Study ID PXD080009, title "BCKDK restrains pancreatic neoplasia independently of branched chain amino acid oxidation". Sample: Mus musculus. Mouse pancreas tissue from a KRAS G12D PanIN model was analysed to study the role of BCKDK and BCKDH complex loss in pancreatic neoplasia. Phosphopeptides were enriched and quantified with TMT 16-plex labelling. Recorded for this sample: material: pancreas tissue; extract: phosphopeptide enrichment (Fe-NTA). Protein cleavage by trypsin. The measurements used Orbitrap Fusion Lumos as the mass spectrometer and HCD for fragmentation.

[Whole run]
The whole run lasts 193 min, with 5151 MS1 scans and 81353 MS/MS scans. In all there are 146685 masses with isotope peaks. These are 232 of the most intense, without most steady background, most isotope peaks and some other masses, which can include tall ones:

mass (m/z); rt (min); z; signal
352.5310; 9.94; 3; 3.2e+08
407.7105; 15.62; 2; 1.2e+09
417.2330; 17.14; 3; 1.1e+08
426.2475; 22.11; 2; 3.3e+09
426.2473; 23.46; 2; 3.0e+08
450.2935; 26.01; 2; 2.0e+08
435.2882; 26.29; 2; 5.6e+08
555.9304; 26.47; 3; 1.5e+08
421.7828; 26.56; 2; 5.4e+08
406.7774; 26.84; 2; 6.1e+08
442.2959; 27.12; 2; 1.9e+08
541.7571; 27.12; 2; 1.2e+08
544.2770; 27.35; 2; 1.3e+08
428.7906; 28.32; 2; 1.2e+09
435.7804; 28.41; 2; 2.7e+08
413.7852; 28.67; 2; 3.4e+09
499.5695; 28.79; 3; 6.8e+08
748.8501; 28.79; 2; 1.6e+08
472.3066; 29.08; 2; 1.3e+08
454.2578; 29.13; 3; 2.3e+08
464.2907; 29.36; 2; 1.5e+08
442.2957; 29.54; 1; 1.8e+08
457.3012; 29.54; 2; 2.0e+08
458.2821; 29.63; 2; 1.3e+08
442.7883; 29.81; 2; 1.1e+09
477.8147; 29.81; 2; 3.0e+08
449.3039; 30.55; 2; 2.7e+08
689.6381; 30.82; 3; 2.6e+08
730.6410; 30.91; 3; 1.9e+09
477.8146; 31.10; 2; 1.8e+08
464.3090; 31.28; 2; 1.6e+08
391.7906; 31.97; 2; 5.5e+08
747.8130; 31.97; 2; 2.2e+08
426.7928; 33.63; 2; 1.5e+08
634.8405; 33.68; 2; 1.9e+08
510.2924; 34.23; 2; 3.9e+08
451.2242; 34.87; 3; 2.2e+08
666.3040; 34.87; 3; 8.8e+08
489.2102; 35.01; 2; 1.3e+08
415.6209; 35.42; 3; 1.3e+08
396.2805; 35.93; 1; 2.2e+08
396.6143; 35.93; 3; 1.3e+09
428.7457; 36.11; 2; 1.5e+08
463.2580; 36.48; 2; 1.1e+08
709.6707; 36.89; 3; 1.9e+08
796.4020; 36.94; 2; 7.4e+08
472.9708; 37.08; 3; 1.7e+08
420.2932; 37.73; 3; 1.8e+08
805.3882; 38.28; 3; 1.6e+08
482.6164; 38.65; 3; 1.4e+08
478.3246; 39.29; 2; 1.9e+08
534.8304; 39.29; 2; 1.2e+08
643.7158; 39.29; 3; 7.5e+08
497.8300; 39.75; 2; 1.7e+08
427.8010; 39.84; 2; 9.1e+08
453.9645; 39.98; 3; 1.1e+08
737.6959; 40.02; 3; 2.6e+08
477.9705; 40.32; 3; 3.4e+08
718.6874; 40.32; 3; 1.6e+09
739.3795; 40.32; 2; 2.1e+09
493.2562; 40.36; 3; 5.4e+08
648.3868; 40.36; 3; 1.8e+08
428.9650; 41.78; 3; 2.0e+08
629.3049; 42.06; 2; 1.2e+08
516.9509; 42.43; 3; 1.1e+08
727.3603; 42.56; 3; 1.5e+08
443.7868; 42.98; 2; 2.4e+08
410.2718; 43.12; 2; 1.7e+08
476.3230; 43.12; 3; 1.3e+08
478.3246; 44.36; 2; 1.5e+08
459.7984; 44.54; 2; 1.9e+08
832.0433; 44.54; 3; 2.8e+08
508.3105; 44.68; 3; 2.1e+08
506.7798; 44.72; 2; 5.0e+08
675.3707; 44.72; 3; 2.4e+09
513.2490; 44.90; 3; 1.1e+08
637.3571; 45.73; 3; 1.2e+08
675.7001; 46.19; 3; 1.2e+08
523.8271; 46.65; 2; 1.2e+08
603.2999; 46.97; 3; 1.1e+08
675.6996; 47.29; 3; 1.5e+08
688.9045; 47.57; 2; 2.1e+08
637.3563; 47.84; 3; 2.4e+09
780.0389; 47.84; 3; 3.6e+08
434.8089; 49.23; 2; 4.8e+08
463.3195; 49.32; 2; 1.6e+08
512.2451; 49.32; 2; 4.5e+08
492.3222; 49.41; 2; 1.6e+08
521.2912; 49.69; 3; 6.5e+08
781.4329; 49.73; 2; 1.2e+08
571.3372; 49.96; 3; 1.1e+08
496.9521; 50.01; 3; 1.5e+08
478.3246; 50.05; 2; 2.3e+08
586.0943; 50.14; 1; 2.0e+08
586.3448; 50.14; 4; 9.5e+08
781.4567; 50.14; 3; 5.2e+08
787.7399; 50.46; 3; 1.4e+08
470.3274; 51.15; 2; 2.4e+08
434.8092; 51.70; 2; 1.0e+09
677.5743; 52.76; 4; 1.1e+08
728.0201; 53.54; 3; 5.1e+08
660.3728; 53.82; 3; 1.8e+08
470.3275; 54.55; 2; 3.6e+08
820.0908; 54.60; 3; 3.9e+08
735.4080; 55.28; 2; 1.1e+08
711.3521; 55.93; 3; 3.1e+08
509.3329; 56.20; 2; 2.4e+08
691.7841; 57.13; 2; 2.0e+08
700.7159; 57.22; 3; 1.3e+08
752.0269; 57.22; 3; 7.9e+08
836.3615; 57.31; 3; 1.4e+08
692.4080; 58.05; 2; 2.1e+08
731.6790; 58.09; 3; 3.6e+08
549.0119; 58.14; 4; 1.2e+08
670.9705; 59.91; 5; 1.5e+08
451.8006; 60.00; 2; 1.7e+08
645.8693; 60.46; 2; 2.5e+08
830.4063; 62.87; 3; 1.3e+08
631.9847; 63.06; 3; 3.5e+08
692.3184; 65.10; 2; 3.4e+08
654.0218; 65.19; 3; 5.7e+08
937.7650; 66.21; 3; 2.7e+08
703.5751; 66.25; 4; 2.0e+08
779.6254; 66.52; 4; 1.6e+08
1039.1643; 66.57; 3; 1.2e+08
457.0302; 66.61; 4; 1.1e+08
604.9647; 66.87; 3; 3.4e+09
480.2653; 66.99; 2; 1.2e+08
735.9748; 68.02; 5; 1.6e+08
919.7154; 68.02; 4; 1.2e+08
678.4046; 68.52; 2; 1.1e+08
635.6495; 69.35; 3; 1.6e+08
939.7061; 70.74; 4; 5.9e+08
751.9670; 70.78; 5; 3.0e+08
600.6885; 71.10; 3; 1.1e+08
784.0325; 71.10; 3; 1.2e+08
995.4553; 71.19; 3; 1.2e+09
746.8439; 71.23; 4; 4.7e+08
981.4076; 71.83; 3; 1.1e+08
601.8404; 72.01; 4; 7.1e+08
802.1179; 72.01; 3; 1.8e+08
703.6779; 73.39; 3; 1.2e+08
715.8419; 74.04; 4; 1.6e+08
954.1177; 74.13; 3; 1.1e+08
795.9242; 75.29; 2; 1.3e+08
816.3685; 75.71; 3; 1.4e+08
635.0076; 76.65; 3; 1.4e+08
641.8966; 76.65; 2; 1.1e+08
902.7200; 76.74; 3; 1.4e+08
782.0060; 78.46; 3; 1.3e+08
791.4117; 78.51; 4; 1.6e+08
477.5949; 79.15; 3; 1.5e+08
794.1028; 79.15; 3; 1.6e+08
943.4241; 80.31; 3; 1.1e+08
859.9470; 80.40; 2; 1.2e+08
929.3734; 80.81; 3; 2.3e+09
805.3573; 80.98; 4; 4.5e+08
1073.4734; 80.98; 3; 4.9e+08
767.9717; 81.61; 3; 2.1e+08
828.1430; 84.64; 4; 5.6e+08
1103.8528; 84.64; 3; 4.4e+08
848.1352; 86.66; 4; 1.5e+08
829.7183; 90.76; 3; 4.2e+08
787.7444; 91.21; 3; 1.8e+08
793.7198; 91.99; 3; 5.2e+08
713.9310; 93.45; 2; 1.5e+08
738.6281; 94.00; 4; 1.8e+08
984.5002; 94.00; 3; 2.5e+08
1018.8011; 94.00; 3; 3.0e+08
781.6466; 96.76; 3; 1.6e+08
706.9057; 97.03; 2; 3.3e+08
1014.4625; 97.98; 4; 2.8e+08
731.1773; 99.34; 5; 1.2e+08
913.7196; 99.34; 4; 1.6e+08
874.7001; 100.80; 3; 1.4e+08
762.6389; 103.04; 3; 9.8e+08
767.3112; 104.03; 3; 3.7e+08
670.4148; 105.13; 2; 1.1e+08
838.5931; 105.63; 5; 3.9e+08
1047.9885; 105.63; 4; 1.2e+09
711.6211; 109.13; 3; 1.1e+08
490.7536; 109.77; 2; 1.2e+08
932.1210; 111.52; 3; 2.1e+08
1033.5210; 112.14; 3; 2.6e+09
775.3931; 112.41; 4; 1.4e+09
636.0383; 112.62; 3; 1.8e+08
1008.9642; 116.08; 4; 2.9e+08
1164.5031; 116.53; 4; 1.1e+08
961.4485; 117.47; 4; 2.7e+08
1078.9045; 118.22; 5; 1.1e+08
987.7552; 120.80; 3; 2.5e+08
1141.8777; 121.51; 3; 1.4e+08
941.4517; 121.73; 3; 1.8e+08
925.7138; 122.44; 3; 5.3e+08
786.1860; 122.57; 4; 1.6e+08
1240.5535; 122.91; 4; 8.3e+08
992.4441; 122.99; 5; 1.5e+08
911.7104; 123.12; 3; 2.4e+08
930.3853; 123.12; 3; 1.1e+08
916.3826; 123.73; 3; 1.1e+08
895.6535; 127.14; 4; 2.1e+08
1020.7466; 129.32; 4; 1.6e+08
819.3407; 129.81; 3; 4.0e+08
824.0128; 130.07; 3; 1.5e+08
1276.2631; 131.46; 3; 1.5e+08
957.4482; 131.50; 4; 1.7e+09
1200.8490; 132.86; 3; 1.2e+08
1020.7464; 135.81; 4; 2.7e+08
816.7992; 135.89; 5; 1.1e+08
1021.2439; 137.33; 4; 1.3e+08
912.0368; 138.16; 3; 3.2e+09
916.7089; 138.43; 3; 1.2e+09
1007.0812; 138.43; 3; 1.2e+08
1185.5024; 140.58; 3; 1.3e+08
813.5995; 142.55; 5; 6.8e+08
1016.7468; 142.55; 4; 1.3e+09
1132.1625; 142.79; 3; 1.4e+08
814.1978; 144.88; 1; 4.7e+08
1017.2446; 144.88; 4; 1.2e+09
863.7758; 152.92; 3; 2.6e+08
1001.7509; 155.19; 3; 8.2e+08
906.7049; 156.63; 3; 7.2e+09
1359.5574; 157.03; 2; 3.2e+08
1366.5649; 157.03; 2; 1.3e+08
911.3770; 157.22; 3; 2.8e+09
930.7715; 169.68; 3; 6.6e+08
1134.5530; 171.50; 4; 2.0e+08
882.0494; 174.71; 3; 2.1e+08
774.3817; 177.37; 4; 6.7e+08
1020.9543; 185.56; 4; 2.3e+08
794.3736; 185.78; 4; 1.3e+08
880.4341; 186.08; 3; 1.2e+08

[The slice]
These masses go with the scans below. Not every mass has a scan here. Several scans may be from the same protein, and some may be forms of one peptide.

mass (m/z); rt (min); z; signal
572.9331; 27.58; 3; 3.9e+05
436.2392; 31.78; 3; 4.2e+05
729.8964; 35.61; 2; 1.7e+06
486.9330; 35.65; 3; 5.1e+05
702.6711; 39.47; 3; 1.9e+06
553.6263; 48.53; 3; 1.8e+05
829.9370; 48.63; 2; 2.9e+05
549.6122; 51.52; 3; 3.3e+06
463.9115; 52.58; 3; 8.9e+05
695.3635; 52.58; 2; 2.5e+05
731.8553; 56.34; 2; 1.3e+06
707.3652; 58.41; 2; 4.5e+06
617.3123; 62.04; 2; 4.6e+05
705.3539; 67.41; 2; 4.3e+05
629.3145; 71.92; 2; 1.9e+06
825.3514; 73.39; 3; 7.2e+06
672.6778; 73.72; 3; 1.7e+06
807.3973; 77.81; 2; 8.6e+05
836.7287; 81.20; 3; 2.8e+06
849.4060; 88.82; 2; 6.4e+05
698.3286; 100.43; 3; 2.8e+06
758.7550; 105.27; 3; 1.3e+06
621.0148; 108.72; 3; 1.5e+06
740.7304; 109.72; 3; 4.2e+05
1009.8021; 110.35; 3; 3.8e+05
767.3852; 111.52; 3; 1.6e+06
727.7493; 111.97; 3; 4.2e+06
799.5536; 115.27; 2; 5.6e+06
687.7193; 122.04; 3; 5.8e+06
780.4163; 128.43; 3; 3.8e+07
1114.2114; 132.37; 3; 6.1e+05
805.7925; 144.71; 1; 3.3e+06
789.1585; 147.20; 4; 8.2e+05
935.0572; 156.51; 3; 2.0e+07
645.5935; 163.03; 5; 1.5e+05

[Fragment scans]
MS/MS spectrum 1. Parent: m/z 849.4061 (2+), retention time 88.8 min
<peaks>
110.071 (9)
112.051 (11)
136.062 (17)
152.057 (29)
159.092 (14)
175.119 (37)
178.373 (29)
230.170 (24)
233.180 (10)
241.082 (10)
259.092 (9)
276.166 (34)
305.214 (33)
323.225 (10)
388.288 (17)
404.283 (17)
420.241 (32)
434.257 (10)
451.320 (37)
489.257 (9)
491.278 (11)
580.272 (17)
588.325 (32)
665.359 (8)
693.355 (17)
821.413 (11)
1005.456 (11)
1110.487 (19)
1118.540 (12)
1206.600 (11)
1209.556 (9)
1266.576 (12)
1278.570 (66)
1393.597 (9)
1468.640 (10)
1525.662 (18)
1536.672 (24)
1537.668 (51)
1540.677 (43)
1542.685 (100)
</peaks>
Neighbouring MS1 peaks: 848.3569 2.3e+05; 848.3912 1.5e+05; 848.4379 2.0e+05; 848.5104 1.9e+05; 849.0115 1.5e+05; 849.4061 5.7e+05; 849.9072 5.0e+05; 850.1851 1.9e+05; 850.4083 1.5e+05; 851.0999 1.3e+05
What it could be:
  (+304.21)-DC(+57.02)IQC(+57.02)EVGWAR (confidence 99%)
From: Protein disulfide isomerase Creld2 (Creld2, Q9CYA0)
Peak identities:
159.092: immonium W
175.119: y1
305.214: cleaved tag
420.241: b1
489.257: y4
580.272: b2
588.325: y5
665.359: a3
693.355: b3
821.413: b4
1005.456: y8
1110.487: b6
1118.540: y9
1209.556: b7
1266.576: b8
1278.570: y10

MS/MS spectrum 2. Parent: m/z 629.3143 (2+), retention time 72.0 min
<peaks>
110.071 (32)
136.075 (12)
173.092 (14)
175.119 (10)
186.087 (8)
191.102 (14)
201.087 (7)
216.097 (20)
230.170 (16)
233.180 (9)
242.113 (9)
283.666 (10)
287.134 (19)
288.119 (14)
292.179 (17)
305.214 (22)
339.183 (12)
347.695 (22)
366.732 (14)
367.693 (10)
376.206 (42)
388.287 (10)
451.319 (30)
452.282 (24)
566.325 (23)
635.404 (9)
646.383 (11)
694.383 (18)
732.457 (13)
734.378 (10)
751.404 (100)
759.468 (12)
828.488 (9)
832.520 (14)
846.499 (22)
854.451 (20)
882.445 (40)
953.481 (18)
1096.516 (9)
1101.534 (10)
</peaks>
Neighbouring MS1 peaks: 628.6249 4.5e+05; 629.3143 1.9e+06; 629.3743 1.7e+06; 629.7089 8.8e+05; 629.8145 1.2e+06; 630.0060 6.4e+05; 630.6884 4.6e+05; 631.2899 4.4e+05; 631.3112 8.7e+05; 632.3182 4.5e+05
What it could be:
  (+304.21)-FNQGMANTA (confidence 99%)
From: Protein disulfide isomerase Creld2 (Creld2, Q9CYA0)
Peak identities:
173.092: y2-H2O
191.102: y2
287.134: y3-H2O
288.119: y3-NH3
305.214: cleaved tag
452.282: b1
566.325: b2
694.383: b3
734.378: b4-NH3
751.404: b4
854.451: a5
882.445: b5
953.481: b6

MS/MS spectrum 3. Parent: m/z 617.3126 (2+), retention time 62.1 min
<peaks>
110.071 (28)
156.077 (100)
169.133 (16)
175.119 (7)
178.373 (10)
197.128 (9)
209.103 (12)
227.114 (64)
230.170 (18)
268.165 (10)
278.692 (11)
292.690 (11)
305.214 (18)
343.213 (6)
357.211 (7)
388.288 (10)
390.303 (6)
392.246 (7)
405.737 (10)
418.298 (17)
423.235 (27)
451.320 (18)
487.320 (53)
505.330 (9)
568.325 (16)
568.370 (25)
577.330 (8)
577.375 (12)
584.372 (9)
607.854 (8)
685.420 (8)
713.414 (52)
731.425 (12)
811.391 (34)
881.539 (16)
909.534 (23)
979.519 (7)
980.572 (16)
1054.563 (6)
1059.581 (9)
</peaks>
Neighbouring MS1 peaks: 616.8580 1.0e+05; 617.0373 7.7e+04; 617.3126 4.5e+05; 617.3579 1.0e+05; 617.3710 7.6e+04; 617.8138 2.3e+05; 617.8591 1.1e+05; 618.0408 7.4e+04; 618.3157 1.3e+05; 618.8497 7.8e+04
What it could be:
  (+304.21)-LS(+79.97)PEPVAH (confidence 99%)
From: Smad nuclear-interacting protein 1 (Snip1, Q8BIZ6)
Peak identities:
110.071: immonium H
156.077: y1
169.133: internal PV-CO
197.128: internal PV
209.103: y2-H2O
227.114: y2
268.165: internal PVA
305.214: cleaved tag
390.303: a1
418.298: b1
423.235: y4
487.320: b2-H3PO4
568.325: precursor-H3PO4^2
584.372: b3-H3PO4
713.414: b4-H3PO4
811.391: b4
909.534: b6-H3PO4
980.572: b7-H3PO4

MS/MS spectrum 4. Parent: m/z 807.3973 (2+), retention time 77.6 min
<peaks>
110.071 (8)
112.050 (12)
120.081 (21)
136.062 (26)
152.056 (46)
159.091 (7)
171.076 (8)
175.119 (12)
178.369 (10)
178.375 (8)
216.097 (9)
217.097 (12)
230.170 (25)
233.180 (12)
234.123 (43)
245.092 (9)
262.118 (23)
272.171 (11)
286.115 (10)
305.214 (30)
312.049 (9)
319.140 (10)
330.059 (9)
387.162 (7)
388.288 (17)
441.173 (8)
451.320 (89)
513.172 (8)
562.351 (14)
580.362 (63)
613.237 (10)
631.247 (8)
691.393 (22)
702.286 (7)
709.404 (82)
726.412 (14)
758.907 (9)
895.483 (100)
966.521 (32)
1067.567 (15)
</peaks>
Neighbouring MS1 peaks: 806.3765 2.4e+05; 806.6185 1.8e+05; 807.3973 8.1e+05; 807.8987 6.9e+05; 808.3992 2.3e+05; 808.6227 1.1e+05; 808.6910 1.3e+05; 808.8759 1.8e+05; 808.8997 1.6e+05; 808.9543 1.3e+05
What it could be:
  NFGGGNTAWEEK(+304.21) (confidence 99%)
From: Protein disulfide isomerase Creld2 (Creld2, Q9CYA0)
Peak identities:
120.081: immonium F
159.091: immonium W
216.097: internal NT
234.123: a2
245.092: b2-NH3
262.118: b2
286.115: internal GGGN
305.214: cleaved tag
319.140: b3
451.320: y1
562.351: y2-H2O
580.362: y2
631.247: b7-NH3
691.393: y3-H2O
702.286: b8-NH3
709.404: y3
895.483: y4
966.521: y5
1067.567: y6

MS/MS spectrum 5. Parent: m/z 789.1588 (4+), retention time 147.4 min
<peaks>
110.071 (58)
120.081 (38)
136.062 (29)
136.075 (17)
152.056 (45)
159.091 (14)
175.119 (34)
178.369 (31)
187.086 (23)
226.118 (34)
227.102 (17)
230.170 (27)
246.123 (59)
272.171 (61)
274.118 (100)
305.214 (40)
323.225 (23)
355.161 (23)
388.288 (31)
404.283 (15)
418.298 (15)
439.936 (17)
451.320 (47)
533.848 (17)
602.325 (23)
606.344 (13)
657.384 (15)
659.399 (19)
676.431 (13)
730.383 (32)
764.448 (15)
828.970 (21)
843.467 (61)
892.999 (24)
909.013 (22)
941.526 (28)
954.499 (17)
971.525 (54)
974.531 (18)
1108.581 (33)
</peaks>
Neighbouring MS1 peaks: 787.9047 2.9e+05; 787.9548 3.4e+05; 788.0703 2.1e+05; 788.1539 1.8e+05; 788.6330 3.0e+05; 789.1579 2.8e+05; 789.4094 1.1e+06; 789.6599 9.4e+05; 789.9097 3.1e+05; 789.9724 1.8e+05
What it could be:
  (+304.21)-K(+304.21)LS(+79.97)FHNLQEEMHQLQGQLER (confidence 99%)
From: Golgb1 protein (Golgb1, B2RWW2)
Peak identities:
110.071: immonium H
120.081: immonium F
175.119: y1
305.214: cleaved tag
533.848: b4-H3PO4^2
602.325: y5
659.399: b6-H3PO4^2
730.383: y6
843.467: y7
909.013: b10-H3PO4^2
954.499: y8-NH3
971.525: y8
974.531: b11-H3PO4^2
1108.581: y9

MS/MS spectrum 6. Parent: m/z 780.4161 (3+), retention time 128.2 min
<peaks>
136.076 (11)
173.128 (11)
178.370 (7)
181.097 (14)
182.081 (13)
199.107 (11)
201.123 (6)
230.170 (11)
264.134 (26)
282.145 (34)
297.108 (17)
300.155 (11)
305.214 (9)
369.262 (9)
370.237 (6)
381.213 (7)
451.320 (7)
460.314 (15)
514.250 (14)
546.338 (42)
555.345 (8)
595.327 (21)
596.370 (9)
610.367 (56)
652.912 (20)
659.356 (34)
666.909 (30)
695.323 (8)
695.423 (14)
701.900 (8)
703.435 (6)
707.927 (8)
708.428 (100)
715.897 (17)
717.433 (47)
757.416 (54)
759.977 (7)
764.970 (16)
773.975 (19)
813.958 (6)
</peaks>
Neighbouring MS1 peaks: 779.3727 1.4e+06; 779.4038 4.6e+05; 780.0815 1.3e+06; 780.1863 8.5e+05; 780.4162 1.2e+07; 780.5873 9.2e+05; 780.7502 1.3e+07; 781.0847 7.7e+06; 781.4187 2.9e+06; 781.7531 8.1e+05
What it could be:
  (+304.21)-K(+304.21)LS(+79.97)GDQITLPTTVDY (confidence 85%)
From: Receptor-binding cancer antigen expressed on SiSo cells (Ebag9, Q9D0V7)
Peak identities:
136.076: immonium Y
173.128: internal TV-CO
181.097: internal PT-H2O
182.081: y1
199.107: internal PT
201.123: internal TV
282.145: internal PTT-H2O
297.108: y2
300.155: internal PTT
305.214: cleaved tag
369.262: b1^2
460.314: b3-H3PO4^2
514.250: internal PTTVD
546.338: b5-H3PO4^2
595.327: b5^2
610.367: b6-H3PO4^2
659.356: b6^2
666.909: b7-H3PO4^2
695.323: y6
715.897: b7^2
717.433: b8-H3PO4^2
757.416: b8-H2O^2
773.975: b9-H3PO4^2
813.958: b9-H2O^2

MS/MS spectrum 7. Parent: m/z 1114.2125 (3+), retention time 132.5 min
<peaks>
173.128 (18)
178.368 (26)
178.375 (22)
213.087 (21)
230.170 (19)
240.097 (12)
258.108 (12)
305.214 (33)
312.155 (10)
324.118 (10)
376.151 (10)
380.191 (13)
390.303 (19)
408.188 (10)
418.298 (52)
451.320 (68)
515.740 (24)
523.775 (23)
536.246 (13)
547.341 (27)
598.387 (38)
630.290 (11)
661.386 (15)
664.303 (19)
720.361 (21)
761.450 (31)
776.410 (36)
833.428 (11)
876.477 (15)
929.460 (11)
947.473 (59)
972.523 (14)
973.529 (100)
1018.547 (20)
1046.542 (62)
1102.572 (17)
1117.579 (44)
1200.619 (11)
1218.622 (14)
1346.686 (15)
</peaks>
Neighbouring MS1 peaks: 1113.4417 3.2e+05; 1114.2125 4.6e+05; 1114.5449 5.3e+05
What it could be:
  (+304.21)-IEGGN(+0.98)GNVAT(+79.97)QQNSLEQLEPDYFK(+304.21) (confidence 90%)
From: Receptor-binding cancer antigen expressed on SiSo cells (Ebag9, Q9D0V7)
Peak identities:
213.087: internal PD
240.097: internal EQ-H2O
258.108: internal EQ
305.214: cleaved tag
376.151: internal PDY
390.303: a1
418.298: b1
451.320: y1
547.341: b2
598.387: y2
661.386: b4
761.450: y3
776.410: b5
833.428: b6
876.477: y4
929.460: b7-H2O
947.473: b7
973.529: y5
1018.547: a8
1046.542: b8
1102.572: y6
1117.579: b9
1200.619: b10-H3PO4

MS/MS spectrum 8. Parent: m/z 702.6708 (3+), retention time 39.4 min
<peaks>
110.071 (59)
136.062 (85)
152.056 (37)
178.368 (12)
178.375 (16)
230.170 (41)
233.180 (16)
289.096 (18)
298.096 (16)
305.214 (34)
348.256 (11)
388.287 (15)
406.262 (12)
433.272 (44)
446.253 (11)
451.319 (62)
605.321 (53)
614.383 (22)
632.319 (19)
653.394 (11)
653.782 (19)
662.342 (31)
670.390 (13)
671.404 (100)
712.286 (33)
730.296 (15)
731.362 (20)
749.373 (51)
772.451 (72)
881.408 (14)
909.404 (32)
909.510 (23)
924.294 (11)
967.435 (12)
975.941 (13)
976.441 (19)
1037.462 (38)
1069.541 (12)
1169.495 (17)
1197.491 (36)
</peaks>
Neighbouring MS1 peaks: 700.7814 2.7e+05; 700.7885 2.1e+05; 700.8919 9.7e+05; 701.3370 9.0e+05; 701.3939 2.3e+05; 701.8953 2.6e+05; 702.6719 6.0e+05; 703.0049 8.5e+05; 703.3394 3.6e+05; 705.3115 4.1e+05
What it could be:
  (+304.21)-QGDGSC(+57.02)QC(+57.02)HTGYK(+304.21) (confidence 99%)
From: Protein disulfide isomerase Creld2 (Creld2, Q9CYA0)
Peak identities:
110.071: immonium H
289.096: internal C(+57.02)Q
298.096: internal C(+57.02)H
305.214: cleaved tag
433.272: b1
446.253: y5-H2O^2
451.319: y1
605.321: b3
614.383: y2
653.394: y3-H2O
662.342: b4
671.404: y3
731.362: b5-H2O
749.373: b5
772.451: y4
881.408: a6
909.404: b6
909.510: y5
1037.462: b7
1069.541: y6
1169.495: a8
1197.491: b8

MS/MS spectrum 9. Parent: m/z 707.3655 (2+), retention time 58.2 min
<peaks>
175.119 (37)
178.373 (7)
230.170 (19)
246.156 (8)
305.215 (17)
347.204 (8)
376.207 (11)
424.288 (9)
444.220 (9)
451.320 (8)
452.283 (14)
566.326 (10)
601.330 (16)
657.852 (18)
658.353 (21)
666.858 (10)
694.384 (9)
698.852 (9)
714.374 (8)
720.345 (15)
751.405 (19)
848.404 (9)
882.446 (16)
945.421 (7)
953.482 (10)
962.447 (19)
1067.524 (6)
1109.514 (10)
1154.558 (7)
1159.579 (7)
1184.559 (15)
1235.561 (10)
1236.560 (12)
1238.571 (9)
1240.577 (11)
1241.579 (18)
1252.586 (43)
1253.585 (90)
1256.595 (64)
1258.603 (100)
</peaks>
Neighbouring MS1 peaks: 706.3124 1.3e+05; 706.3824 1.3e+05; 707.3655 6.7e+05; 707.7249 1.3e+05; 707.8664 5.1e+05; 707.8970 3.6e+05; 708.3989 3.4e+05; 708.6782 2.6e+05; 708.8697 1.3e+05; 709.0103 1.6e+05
Against scan 2, the neutral mass is about 156.10 Da heavier. Recurring here: scan 2's b1, b2, b3, b4, b5 and b6. Shifted by that mass: that scan's y2 to 347.204 (y3 here).
What it could be:
  (+304.21)-FNQGMANTAR (confidence 99%)
From: Protein disulfide isomerase Creld2 (Creld2, Q9CYA0)
Peak identities:
175.119: y1
246.156: y2
305.215: cleaved tag
347.204: y3
424.288: a1
444.220: y4-NH3
452.283: b1
566.326: b2
694.384: b3
698.852: precursor-NH3^2
720.345: y7
751.405: b4
848.404: y8
882.446: b5
945.421: y9-NH3
953.482: b6
962.447: y9
1067.524: b7

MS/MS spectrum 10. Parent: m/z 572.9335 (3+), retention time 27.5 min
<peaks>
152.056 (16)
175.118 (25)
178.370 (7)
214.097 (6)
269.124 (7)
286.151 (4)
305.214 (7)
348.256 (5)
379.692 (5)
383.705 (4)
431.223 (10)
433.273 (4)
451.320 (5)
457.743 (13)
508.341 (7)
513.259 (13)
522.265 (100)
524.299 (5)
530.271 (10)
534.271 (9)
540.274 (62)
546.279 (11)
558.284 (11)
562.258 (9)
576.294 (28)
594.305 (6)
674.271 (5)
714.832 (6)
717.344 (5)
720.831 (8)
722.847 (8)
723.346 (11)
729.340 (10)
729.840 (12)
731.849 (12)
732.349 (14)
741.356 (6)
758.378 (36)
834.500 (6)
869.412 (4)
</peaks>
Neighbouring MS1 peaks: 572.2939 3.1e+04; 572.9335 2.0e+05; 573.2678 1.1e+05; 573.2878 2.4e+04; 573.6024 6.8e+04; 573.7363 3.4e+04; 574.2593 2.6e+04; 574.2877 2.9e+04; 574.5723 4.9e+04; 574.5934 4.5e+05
What it could be:
  (+304.21)-S(+79.97)SDERPVSGQDR (confidence 65%)
  (+304.21)-SS(+79.97)DERPVSGQDR (confidence 25%)
Positional isomers that this scan does not fully resolve.
From: Smad nuclear-interacting protein 1 (Snip1, Q8BIZ6)
Peak identities, assuming the first:
175.118: y1
286.151: internal ER
305.214: cleaved tag
379.692: y7^2
431.223: b5-H3PO4^2
457.743: y8^2
513.259: y9-H2O^2
522.265: y9^2
540.274: precursor-H3PO4^3
562.258: y5
576.294: b3-H3PO4
674.271: b3
722.847: b11-H3PO4^2
723.346: b11-H3PO4^2 isotope
741.356: y7-NH3
758.378: y7

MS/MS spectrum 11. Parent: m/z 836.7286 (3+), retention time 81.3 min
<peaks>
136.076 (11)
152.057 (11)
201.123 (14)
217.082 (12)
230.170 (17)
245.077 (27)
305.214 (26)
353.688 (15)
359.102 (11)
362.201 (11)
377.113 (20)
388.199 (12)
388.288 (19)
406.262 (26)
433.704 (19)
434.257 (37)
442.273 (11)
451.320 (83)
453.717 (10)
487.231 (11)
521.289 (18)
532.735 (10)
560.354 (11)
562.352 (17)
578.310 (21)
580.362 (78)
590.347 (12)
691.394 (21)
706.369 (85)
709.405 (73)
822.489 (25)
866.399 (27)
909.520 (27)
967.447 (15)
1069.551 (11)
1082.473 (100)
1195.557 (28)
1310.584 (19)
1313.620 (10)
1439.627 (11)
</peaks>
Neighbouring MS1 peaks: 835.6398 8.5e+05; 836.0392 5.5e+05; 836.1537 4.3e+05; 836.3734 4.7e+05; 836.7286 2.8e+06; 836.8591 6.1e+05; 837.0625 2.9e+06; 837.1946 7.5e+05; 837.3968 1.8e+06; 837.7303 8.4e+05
What it could be:
  (+304.21)-ESGQC(+57.02)TDIDEC(+57.02)SLEEK(+304.21) (confidence 99%)
From: Protein disulfide isomerase Creld2 (Creld2, Q9CYA0)
Peak identities:
201.123: internal SL
217.082: internal TD
245.077: internal DE
305.214: cleaved tag
359.102: internal C(+57.02)TD-H2O
377.113: internal C(+57.02)TD
406.262: a1
434.257: b1
451.320: y1
521.289: b2
562.352: y2-H2O
578.310: b3
580.362: y2
691.394: y3-H2O
706.369: b4
709.405: y3
822.489: y4
866.399: b5
909.520: y5
967.447: b6
1069.551: y6
1082.473: b7
1195.557: b8
1310.584: b9
1313.620: y8
1439.627: b10

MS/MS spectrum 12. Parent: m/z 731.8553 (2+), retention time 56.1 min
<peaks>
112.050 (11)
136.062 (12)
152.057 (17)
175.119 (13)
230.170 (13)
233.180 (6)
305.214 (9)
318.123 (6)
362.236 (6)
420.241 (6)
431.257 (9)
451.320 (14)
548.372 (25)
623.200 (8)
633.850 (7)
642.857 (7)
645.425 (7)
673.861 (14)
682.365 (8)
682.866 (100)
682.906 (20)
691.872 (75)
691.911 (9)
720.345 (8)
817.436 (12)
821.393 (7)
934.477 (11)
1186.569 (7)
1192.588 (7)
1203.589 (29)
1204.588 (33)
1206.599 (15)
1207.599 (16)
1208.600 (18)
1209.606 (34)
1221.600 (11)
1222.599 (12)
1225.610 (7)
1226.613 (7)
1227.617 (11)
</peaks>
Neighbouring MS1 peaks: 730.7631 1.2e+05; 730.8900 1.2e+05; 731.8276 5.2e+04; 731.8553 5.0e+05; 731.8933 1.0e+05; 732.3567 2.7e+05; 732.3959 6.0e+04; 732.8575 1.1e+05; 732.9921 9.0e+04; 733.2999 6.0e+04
What it could be:
  (+304.21)-GS(+79.97)LTGVQTC(+57.02)R (confidence 99%)
From: Endosialin (Cd248, Q91V98)
Peak identities:
175.119: y1
305.214: cleaved tag
318.123: y2-NH3
362.236: b1
431.257: b2-H3PO4
682.866: precursor-H3PO4^2
720.345: y6
821.393: y7
934.477: y8

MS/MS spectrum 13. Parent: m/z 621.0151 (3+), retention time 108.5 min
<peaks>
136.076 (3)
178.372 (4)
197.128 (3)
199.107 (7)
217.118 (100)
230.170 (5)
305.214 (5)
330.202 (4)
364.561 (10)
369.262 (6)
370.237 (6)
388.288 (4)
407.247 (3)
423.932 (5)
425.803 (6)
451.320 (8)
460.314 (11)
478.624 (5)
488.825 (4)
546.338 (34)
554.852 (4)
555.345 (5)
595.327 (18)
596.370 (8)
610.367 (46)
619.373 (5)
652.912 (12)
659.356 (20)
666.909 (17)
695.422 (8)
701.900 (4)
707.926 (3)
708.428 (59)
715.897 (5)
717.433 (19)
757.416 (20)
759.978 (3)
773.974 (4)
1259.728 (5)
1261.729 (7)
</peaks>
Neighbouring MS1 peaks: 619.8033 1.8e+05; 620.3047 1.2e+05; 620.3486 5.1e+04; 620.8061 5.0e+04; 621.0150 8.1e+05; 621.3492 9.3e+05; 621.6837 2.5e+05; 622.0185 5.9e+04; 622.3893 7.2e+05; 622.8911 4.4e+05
Against scan 6, the neutral mass is about 478.20 Da lighter. Shared peaks include scan 6's b1^2, b5^2, b6^2 and b7^2. Shifted by that mass: scan 6's y6 to 217.118 (y2 here).
What it could be:
  (+304.21)-K(+304.21)LS(+79.97)GDQITLPT (confidence 99%)
From: Receptor-binding cancer antigen expressed on SiSo cells (Ebag9, Q9D0V7)
Peak identities:
199.107: y2-H2O
217.118: y2
305.214: cleaved tag
330.202: y3
369.262: b1^2
425.803: b2^2
460.314: b3-H3PO4^2
488.825: b4-H3PO4^2
546.338: b5-H3PO4^2
595.327: b5^2
610.367: b6-H3PO4^2
659.356: b6^2
666.909: b7-H3PO4^2
715.897: b7^2
717.433: b8-H3PO4^2
757.416: b8-H2O^2
773.974: b9-H3PO4^2

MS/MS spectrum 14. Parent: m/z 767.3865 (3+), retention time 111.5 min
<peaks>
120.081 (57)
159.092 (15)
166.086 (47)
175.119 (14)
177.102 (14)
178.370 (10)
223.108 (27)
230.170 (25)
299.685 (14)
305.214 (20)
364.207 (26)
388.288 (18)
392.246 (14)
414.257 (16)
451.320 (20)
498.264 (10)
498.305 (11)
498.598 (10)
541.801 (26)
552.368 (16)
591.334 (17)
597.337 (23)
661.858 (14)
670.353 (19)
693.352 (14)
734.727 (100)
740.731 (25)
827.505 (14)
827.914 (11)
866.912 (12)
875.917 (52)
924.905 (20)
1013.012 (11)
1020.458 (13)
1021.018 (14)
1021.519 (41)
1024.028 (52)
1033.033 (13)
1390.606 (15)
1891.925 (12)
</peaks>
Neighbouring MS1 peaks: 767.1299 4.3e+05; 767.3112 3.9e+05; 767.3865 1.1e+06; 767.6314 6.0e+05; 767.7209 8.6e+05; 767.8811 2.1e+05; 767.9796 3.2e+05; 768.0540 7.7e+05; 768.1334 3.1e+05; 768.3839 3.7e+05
What it could be:
  (+304.21)-SWDS(+79.97)EEILEGYK(+304.21)R (confidence 90%)
From: Asparagine--tRNA ligase, cytoplasmic (Nars1, Q8BP47)
Peak identities:
159.092: immonium W
175.119: y1
305.214: cleaved tag
392.246: b1
414.257: y4^2
693.352: b3
734.727: precursor-H3PO4^3
827.505: y4
1020.458: b6-H3PO4

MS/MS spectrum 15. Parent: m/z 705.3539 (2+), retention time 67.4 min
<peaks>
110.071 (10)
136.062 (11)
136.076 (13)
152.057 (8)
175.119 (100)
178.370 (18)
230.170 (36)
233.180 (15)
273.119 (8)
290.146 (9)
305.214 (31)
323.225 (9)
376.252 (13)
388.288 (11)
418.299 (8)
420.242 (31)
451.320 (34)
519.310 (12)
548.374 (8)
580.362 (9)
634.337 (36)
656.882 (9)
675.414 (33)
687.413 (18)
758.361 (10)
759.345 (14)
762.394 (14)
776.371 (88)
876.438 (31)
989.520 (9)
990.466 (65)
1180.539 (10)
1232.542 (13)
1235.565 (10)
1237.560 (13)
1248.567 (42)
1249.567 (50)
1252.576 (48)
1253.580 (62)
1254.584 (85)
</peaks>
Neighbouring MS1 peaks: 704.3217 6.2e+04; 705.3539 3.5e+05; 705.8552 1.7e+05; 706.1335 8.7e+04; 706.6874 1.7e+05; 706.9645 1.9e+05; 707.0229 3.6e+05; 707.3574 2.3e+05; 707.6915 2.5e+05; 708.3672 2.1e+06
What it could be:
  (+304.21)-DVDQNLMDR (confidence 99%)
From: Laminin subunit gamma-1 (Lamc1, P02468)
Peak identities:
175.119: y1
273.119: y2-NH3
290.146: y2
305.214: cleaved tag
420.242: b1
519.310: b2
634.337: b3
758.361: y6-H2O
759.345: y6-NH3
762.394: b4
776.371: y6
876.438: b5
989.520: b6
990.466: y8

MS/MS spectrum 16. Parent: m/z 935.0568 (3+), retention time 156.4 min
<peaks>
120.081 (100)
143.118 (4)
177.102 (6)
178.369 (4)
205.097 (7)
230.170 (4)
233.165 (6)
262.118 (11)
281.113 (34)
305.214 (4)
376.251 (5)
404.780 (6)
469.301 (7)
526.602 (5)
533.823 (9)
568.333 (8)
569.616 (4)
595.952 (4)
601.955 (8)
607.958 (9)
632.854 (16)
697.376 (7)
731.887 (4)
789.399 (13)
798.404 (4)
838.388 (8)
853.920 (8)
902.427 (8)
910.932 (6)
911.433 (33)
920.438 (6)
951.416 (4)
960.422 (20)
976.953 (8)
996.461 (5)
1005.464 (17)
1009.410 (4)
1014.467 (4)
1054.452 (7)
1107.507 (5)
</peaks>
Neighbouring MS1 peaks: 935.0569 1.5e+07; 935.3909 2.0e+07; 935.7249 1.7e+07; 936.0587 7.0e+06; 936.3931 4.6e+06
What it could be: none found

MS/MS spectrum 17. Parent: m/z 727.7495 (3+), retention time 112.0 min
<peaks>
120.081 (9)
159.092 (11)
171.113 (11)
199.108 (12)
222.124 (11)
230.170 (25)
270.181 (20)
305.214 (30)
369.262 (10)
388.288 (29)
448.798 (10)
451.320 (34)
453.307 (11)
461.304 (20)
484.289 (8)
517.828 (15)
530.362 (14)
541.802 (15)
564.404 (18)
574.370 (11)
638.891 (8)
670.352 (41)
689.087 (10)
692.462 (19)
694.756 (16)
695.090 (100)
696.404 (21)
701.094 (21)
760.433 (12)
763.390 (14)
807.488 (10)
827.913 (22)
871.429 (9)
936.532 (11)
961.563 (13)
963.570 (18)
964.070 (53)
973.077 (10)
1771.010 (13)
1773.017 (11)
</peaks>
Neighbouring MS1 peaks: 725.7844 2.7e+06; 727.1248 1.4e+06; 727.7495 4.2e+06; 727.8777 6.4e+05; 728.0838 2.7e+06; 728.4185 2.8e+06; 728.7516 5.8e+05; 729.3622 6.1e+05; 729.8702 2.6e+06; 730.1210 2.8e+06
What it could be:
  (+304.21)-K(+304.21)VS(+79.97)EIEDQLK(+304.21) (confidence 99%)
From: Golgb1 protein (Golgb1, B2RWW2)
Peak identities:
305.214: cleaved tag
369.262: b1^2
451.320: y1
453.307: b3-H3PO4^2
517.828: b4-H3PO4^2
564.404: y2
574.370: b5-H3PO4^2
638.891: b6-H3PO4^2
692.462: y3
695.090: precursor-H3PO4^3
696.404: b7-H3PO4^2
760.433: b8-H3PO4^2
807.488: y4
936.532: y5

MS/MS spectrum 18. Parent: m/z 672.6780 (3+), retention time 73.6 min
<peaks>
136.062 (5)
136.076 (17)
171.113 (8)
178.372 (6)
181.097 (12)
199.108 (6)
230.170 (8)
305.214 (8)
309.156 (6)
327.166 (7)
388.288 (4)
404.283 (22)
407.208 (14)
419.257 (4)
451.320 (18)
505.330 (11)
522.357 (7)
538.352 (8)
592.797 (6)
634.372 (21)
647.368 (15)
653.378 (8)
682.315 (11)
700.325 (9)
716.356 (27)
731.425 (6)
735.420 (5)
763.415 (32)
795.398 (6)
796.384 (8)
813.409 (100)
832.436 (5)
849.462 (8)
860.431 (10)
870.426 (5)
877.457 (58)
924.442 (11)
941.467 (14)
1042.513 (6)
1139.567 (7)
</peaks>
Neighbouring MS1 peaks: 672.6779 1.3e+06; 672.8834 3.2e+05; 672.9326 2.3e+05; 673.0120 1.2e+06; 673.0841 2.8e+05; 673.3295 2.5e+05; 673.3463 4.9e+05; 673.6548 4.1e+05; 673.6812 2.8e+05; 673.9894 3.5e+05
What it could be:
  (+304.21)-VTEENPTQPPSREDL (confidence 99%)
From: Protein disulfide isomerase Creld2 (Creld2, Q9CYA0)
Peak identities:
171.113: internal PT-CO
181.097: internal PT-H2O
199.108: internal PT
305.214: cleaved tag
309.156: internal PTQ-H2O
327.166: internal PTQ
404.283: b1
407.208: y7^2
505.330: b2
634.372: b3
682.315: internal PPSRED
716.356: y6
735.420: a4
763.415: b4
795.398: y7-H2O
796.384: y7-NH3
813.409: y7
849.462: a5
860.431: b5-NH3
877.457: b5
924.442: y8-NH3
941.467: y8
1042.513: y9
1139.567: y10

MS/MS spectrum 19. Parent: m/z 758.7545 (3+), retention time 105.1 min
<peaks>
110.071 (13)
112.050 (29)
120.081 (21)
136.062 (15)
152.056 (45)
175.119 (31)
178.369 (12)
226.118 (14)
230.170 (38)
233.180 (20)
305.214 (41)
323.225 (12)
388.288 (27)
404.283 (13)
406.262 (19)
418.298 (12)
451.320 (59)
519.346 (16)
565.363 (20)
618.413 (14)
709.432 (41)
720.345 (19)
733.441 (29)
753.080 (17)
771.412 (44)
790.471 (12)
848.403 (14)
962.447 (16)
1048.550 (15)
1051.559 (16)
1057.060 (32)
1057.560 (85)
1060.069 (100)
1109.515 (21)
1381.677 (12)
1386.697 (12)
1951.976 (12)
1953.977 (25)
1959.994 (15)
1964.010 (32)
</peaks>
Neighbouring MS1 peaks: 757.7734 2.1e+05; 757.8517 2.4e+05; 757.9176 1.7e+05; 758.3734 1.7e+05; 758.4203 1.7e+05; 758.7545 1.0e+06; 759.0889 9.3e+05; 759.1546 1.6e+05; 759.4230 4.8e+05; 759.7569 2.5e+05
Relative to scan 9, this peptide measures about 860.53 Da heavier. Recurring here: that scan's y1, y7, y8 and y9.
What it could be:
  (+304.21)-TLVDK(+304.21)FNQGMANTAR (confidence 99%)
From: Protein disulfide isomerase Creld2 (Creld2, Q9CYA0)
Peak identities:
120.081: immonium F
175.119: y1
305.214: cleaved tag
406.262: b1
519.346: b2
618.413: b3
720.345: y7
733.441: b4
753.080: precursor-NH3^3
771.412: y11^2
848.403: y8
962.447: y9
1109.515: y10

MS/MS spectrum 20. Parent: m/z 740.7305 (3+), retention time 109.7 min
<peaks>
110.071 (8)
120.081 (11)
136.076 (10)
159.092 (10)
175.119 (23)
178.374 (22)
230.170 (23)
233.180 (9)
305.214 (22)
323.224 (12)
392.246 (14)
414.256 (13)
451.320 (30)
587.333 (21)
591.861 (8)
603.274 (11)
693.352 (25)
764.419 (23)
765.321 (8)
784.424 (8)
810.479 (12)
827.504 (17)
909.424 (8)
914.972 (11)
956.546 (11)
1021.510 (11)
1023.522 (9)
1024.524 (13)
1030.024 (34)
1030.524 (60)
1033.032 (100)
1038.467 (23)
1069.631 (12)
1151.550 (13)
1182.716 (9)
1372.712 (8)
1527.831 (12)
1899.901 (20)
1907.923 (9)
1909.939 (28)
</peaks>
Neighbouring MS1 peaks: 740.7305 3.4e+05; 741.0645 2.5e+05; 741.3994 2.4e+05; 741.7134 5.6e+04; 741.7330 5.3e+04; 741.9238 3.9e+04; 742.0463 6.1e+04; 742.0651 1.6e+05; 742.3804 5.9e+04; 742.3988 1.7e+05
Relative to scan 14, the neutral mass is about 79.97 Da lighter. The peaks in common include scan 14's b1, b3, y1, y4 and y4^2.
What it could be:
  (+304.21)-SWDSEEILEGYK(+304.21)R (confidence 99%)
From: Asparagine--tRNA ligase, cytoplasmic (Nars1, Q8BP47)
Peak identities:
136.076: immonium Y
159.092: immonium W
175.119: y1
305.214: cleaved tag
392.246: b1
414.256: y4^2
591.861: y7^2
693.352: b3
764.419: y10^2
810.479: y4-NH3
827.504: y4
909.424: b5
914.972: y12^2
956.546: y5
1038.467: b6
1069.631: y6
1151.550: b7
1182.716: y7
1527.831: y10

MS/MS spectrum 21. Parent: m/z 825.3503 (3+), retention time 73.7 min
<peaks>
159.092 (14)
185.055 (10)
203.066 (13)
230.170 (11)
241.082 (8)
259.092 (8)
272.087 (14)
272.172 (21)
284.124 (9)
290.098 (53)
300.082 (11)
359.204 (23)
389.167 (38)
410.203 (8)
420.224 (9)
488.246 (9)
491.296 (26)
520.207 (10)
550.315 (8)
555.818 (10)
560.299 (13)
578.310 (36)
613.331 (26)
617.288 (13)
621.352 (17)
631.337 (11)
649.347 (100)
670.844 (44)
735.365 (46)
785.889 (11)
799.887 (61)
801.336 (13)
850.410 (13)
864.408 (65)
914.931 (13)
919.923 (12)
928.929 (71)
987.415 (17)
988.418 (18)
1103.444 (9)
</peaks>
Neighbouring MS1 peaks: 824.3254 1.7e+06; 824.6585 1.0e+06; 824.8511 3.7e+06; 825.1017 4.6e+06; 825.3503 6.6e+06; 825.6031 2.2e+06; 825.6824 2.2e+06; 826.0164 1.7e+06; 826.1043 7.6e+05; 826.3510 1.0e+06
What it could be:
  (+304.21)-K(+304.21)EDEDDEEEEMVS(+79.97)DS (confidence 90%)
  (+304.21)-K(+304.21)EDEDDEEEEMVSDS(+79.97) (confidence 10%)
Positional isomers that this scan does not fully resolve.
From: Smad nuclear-interacting protein 1 (Snip1, Q8BIZ6)
Peak identities, assuming the first:
203.066: y2-H2O
241.082: internal EE-H2O
259.092: internal EE
290.098: y3-H3PO4
389.167: y4-H3PO4
491.296: b3^2
520.207: y5-H3PO4
555.818: b4^2
613.331: b5^2
670.844: b6^2
735.365: b7^2
799.887: b8^2
864.408: b9^2
919.923: b10-H2O^2
928.929: b10^2

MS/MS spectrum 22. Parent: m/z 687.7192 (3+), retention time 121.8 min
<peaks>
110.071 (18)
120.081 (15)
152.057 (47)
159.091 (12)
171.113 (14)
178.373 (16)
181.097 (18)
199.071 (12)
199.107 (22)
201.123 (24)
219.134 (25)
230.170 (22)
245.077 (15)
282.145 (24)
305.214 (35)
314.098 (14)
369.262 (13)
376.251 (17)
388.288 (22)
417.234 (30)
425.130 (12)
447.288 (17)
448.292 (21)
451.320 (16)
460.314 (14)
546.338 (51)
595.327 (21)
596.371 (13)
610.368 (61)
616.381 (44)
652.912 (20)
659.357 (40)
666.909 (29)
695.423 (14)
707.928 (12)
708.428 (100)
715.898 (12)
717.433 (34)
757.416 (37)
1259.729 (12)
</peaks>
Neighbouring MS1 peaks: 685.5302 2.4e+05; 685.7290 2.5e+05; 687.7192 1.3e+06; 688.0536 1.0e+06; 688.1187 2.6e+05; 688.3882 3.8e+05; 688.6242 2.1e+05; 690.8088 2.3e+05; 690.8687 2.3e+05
Compared with scan 13, the neutral mass is about 200.11 Da heavier. Recurring here: that scan's b1^2, b5^2, b6^2 and b7^2. Shifted by that mass: that scan's y2 to 417.234 (y4 here).
What it could be:
  (+304.21)-K(+304.21)LS(+79.97)GDQITLPTTV (confidence 99%)
From: Receptor-binding cancer antigen expressed on SiSo cells (Ebag9, Q9D0V7)
Peak identities:
201.123: y2-H2O
219.134: y2
305.214: cleaved tag
369.262: b1^2
417.234: y4
460.314: b3-H3PO4^2
546.338: b5-H3PO4^2
595.327: b5^2
610.368: b6-H3PO4^2
659.357: b6^2
666.909: b7-H3PO4^2
715.898: b7^2
717.433: b8-H3PO4^2
757.416: b8-H2O^2

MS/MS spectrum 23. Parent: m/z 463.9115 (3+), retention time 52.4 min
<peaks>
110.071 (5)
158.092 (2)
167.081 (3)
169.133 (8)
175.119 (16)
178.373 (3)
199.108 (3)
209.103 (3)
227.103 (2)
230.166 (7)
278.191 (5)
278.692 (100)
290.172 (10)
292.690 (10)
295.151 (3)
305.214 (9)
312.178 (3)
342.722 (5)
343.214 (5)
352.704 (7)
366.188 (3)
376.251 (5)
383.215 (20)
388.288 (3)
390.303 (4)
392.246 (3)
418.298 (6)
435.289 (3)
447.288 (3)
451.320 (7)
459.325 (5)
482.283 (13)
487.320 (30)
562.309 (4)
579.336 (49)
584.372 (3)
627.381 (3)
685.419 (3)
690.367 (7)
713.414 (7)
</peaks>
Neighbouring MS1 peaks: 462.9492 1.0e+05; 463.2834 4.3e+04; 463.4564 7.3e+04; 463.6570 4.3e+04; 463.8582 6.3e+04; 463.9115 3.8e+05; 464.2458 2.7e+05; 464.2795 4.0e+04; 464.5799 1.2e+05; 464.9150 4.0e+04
Relative to scan 3, this peptide measures about 156.10 Da heavier. Recurring here: that scan's b1. Moved by the same mass: that scan's y1 to 312.178 (y2 here), y2 to 383.215 (y3 here), y4 to 579.336 (y5 here).
What it could be:
  (+304.21)-LS(+79.97)PEPVAHR (confidence 99%)
From: Smad nuclear-interacting protein 1 (Snip1, Q8BIZ6)
Peak identities:
110.071: immonium H
158.092: y1-NH3
175.119: y1
199.108: internal PE-CO
209.103: internal AH
227.103: internal PE
290.172: y5^2
295.151: y2-NH3
305.214: cleaved tag
312.178: y2
366.188: y3-NH3
383.215: y3
390.303: a1
418.298: b1
482.283: y4
487.320: b2-H3PO4
562.309: y5-NH3
579.336: y5
584.372: b3-H3PO4
690.367: y6-H2O
713.414: b4-H3PO4

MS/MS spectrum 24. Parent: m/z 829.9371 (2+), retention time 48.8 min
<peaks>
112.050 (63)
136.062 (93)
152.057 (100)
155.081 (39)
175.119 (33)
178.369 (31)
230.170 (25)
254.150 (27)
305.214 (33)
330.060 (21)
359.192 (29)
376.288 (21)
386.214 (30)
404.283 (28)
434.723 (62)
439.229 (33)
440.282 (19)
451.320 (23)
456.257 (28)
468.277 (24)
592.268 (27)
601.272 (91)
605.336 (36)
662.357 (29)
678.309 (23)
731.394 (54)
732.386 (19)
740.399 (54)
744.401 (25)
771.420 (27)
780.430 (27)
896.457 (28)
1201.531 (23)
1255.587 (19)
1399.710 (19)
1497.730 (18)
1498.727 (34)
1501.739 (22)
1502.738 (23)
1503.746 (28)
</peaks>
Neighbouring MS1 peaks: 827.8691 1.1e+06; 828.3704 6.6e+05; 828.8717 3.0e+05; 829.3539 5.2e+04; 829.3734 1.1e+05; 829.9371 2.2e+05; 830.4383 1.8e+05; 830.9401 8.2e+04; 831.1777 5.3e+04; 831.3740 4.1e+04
What it could be:
  (+304.21)-VTEENPTQPPSR (confidence 90%)
From: Protein disulfide isomerase Creld2 (Creld2, Q9CYA0)
Peak identities:
175.119: y1
305.214: cleaved tag
376.288: a1
404.283: b1
439.229: y4-NH3
456.257: y4
896.457: y8
1255.587: y11

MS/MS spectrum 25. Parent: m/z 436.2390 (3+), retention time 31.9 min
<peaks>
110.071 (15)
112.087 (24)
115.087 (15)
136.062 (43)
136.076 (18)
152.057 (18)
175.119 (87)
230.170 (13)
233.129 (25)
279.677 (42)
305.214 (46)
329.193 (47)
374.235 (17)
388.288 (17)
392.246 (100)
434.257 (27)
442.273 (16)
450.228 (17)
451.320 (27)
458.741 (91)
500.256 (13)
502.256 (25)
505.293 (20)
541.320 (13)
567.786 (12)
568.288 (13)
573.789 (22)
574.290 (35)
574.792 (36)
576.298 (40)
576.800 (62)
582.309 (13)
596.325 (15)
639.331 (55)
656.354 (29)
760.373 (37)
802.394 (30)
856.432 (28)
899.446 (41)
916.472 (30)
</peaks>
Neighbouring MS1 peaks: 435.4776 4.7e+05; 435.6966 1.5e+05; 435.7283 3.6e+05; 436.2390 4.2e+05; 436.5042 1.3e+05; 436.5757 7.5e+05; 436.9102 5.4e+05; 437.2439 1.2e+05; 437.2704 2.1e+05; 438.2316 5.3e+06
What it could be:
  (+304.21)-EAEDNLRR (confidence 99%)
From: Asparagine--tRNA ligase, cytoplasmic (Nars1, Q8BP47)
Peak identities:
112.087: immonium R-NH3
175.119: y1
279.677: y4^2
305.214: cleaved tag
434.257: b1
505.293: b2
541.320: y4-NH3
656.354: y5-NH3
856.432: y7-NH3

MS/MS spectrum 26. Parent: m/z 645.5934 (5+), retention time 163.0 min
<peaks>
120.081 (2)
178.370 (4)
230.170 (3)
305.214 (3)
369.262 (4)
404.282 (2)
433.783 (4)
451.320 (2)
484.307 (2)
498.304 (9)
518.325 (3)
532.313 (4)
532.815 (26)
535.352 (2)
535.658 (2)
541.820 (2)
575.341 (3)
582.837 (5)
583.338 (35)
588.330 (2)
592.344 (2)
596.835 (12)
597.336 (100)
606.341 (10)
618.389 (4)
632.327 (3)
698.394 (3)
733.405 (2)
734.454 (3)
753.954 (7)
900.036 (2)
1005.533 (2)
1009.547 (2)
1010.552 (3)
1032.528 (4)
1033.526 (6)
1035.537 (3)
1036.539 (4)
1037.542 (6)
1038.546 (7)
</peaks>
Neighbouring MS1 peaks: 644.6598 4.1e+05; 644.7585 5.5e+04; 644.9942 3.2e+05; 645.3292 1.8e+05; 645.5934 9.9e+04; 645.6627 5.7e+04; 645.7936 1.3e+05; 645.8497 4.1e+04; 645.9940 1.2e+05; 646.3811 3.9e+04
What it could be:
  (+304.21)-DIAEIIK(+304.21)DIHNLEDIK(+304.21)K(+304.21) (confidence 90%)
From: Laminin subunit gamma-1 (Lamc1, P02468)
Peak identities:
305.214: cleaved tag
451.320: y1
535.658: y8^3
733.405: b4
734.454: y7^2
753.954: b8^2

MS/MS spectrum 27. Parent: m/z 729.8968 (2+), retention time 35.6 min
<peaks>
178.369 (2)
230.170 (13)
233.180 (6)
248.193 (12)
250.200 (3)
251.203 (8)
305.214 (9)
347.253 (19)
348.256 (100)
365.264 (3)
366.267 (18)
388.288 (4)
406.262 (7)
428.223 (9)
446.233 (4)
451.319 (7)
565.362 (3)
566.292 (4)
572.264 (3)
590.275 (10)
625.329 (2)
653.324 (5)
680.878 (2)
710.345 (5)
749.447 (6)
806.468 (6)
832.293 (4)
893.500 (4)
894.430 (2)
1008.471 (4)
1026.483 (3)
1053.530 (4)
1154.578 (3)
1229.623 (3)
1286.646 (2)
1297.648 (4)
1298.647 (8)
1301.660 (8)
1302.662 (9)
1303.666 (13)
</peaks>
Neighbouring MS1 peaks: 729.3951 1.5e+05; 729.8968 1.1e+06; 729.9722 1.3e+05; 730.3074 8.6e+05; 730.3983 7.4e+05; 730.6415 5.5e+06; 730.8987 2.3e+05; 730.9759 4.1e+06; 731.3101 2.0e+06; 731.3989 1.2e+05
What it could be:
  (+304.21)-TC(+57.02)SGPSNK(+304.21) (confidence 99%)
From: Protein disulfide isomerase Creld2 (Creld2, Q9CYA0)
Peak identities:
305.214: cleaved tag
406.262: b1
451.319: y1
565.362: y2
566.292: b2
625.329: a3
653.324: b3
710.345: b4
749.447: y4
806.468: y5
893.500: y6
894.430: b6
1008.471: b7
1053.530: y7

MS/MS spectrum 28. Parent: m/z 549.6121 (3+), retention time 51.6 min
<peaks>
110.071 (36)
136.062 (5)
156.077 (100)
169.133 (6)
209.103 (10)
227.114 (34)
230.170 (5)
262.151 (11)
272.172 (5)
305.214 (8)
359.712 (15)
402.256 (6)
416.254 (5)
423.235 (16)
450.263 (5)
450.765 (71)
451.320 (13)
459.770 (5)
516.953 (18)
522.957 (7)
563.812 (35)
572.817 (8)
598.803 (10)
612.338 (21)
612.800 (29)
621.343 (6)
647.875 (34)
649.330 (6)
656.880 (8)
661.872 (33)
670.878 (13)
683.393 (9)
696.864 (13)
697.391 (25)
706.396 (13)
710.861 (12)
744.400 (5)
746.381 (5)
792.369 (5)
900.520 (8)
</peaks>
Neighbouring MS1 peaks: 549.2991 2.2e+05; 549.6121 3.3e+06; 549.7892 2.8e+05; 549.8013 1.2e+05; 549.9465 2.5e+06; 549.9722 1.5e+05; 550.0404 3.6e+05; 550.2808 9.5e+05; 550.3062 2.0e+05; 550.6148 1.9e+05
Against scan 3, this peptide measures about 413.20 Da heavier. Recurring here: scan 3's y1, y2 and y4.
What it could be:
  (+304.21)-QERLS(+79.97)PEPVAH (confidence 99%)
From: Smad nuclear-interacting protein 1 (Snip1, Q8BIZ6)
Peak identities:
110.071: immonium H
156.077: y1
209.103: y2-H2O
227.114: y2
305.214: cleaved tag
359.712: b3^2
416.254: b4^2
423.235: y4
450.765: b5-H3PO4^2
516.953: precursor-H3PO4^3
563.812: b7-H3PO4^2
612.338: b8-H3PO4^2
612.800: b7^2
649.330: y6
661.872: b9-H3PO4^2
697.391: b10-H3PO4^2
710.861: b9^2
746.381: b10^2
900.520: b5-H3PO4

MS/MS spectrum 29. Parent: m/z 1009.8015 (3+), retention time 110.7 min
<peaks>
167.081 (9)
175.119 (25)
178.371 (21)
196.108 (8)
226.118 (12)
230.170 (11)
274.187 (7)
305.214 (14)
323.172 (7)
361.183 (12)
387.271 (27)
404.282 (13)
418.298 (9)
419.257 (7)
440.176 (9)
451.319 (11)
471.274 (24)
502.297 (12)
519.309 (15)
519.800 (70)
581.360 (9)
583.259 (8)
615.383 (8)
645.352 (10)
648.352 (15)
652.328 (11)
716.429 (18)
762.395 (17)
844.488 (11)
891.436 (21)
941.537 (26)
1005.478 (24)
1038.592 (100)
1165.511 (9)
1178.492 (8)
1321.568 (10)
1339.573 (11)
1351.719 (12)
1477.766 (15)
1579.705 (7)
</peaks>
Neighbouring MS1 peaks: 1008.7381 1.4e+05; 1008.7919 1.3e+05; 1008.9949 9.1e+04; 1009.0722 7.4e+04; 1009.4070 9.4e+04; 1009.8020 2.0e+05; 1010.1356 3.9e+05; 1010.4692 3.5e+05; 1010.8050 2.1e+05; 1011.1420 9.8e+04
What it could be:
  (+304.21)-VDENENC(+57.02)SSLGS(+79.97)PSEPPQTLDLVR (confidence 98%)
From: Regulation of nuclear pre-mRNA domain-containing protein 1A (Rprd1a, Q8VDS4)
Peak identities:
175.119: y1
226.118: internal PQ
274.187: y2
305.214: cleaved tag
323.172: internal PPQ
387.271: y3
404.282: b1
471.274: y8^2
502.297: y4
519.309: b2
519.800: y9^2
615.383: y5
648.352: b3
652.328: internal PPQTLD
716.429: y6
762.395: b4
844.488: y7
891.436: b5
941.537: y8
1005.478: b6
1038.592: y9
1165.511: b7
1321.568: b9-H2O
1339.573: b9
1351.719: y12
1477.766: y14-H3PO4

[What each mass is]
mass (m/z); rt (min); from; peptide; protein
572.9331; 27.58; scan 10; (+304.21)-S(+79.97)SDERPVSGQDR (site uncertain); Snip1
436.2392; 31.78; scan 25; (+304.21)-EAEDNLRR; Nars1
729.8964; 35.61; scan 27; (+304.21)-TC(+57.02)SGPSNK(+304.21); Creld2
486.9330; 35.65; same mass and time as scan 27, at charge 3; (+304.21)-TC(+57.02)SGPSNK(+304.21); Creld2
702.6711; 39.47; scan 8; (+304.21)-QGDGSC(+57.02)QC(+57.02)HTGYK(+304.21); Creld2
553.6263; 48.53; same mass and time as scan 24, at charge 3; (+304.21)-VTEENPTQPPSR; Creld2
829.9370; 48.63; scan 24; (+304.21)-VTEENPTQPPSR; Creld2
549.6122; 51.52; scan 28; (+304.21)-QERLS(+79.97)PEPVAH; Snip1
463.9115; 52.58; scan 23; (+304.21)-LS(+79.97)PEPVAHR; Snip1
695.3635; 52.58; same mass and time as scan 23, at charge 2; (+304.21)-LS(+79.97)PEPVAHR; Snip1
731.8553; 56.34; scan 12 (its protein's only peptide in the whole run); (+304.21)-GS(+79.97)LTGVQTC(+57.02)R; Cd248 (rests on one peptide)
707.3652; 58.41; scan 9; (+304.21)-FNQGMANTAR; Creld2
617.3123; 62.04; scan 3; (+304.21)-LS(+79.97)PEPVAH; Snip1
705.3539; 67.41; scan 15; (+304.21)-DVDQNLMDR; Lamc1
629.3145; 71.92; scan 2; (+304.21)-FNQGMANTA; Creld2
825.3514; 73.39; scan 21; (+304.21)-K(+304.21)EDEDDEEEEMVS(+79.97)DS (site uncertain); Snip1
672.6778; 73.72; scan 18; (+304.21)-VTEENPTQPPSREDL; Creld2
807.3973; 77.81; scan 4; NFGGGNTAWEEK(+304.21); Creld2
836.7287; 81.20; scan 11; (+304.21)-ESGQC(+57.02)TDIDEC(+57.02)SLEEK(+304.21); Creld2
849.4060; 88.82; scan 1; (+304.21)-DC(+57.02)IQC(+57.02)EVGWAR; Creld2
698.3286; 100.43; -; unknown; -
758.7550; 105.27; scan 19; (+304.21)-TLVDK(+304.21)FNQGMANTAR; Creld2
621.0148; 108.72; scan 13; (+304.21)-K(+304.21)LS(+79.97)GDQITLPT; Ebag9
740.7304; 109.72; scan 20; (+304.21)-SWDSEEILEGYK(+304.21)R; Nars1
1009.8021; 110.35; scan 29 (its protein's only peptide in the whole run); (+304.21)-VDENENC(+57.02)SSLGS(+79.97)PSEPPQTLDLVR; Rprd1a (rests on one peptide)
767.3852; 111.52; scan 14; (+304.21)-SWDS(+79.97)EEILEGYK(+304.21)R; Nars1
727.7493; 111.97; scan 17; (+304.21)-K(+304.21)VS(+79.97)EIEDQLK(+304.21); Golgb1
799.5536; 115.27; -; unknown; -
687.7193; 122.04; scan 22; (+304.21)-K(+304.21)LS(+79.97)GDQITLPTTV; Ebag9
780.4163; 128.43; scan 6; (+304.21)-K(+304.21)LS(+79.97)GDQITLPTTVDY; Ebag9
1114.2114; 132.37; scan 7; (+304.21)-IEGGN(+0.98)GNVAT(+79.97)QQNSLEQLEPDYFK(+304.21); Ebag9
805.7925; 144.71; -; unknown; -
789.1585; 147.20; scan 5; (+304.21)-K(+304.21)LS(+79.97)FHNLQEEMHQLQGQLER; Golgb1
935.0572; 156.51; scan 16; unknown; -
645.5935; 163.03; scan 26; (+304.21)-DIAEIIK(+304.21)DIHNLEDIK(+304.21)K(+304.21); Lamc1

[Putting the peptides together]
- Scans 1, 2, 4, 8, 9, 11, 18, 19, 24 and 27: 10 peptides of Protein disulfide isomerase Creld2 (Creld2, Q9CYA0). These scans cover residues 34-48, 50-61, 159-171, 203-221, 282-297 and 336-350 of its 350 residues.
- Scans 3, 10, 21, 23 and 28: 5 peptides of Smad nuclear-interacting protein 1 (Snip1, Q8BIZ6). These scans cover residues 29-40, 144-155 and 369-383 of its 383 residues.
- Scans 5 and 17: 2 peptides of Golgb1 protein (Golgb1, B2RWW2). These scans cover residues 340-359 and 2653-2662 of its 3238 residues.
- Scans 6, 7, 13 and 22: 4 peptides of Receptor-binding cancer antigen expressed on SiSo cells (Ebag9, Q9D0V7). These scans cover residues 34-48 and 73-96 of its 213 residues.
- Scans 14, 20 and 25: 2 peptides of Asparagine--tRNA ligase, cytoplasmic (Nars1, Q8BP47). These scans cover residues 95-102 and 490-502 of its 559 residues.
- Scans 15 and 26: 2 peptides of Laminin subunit gamma-1 (Lamc1, P02468). These scans cover residues 1092-1100 and 1576-1592 of its 1607 residues.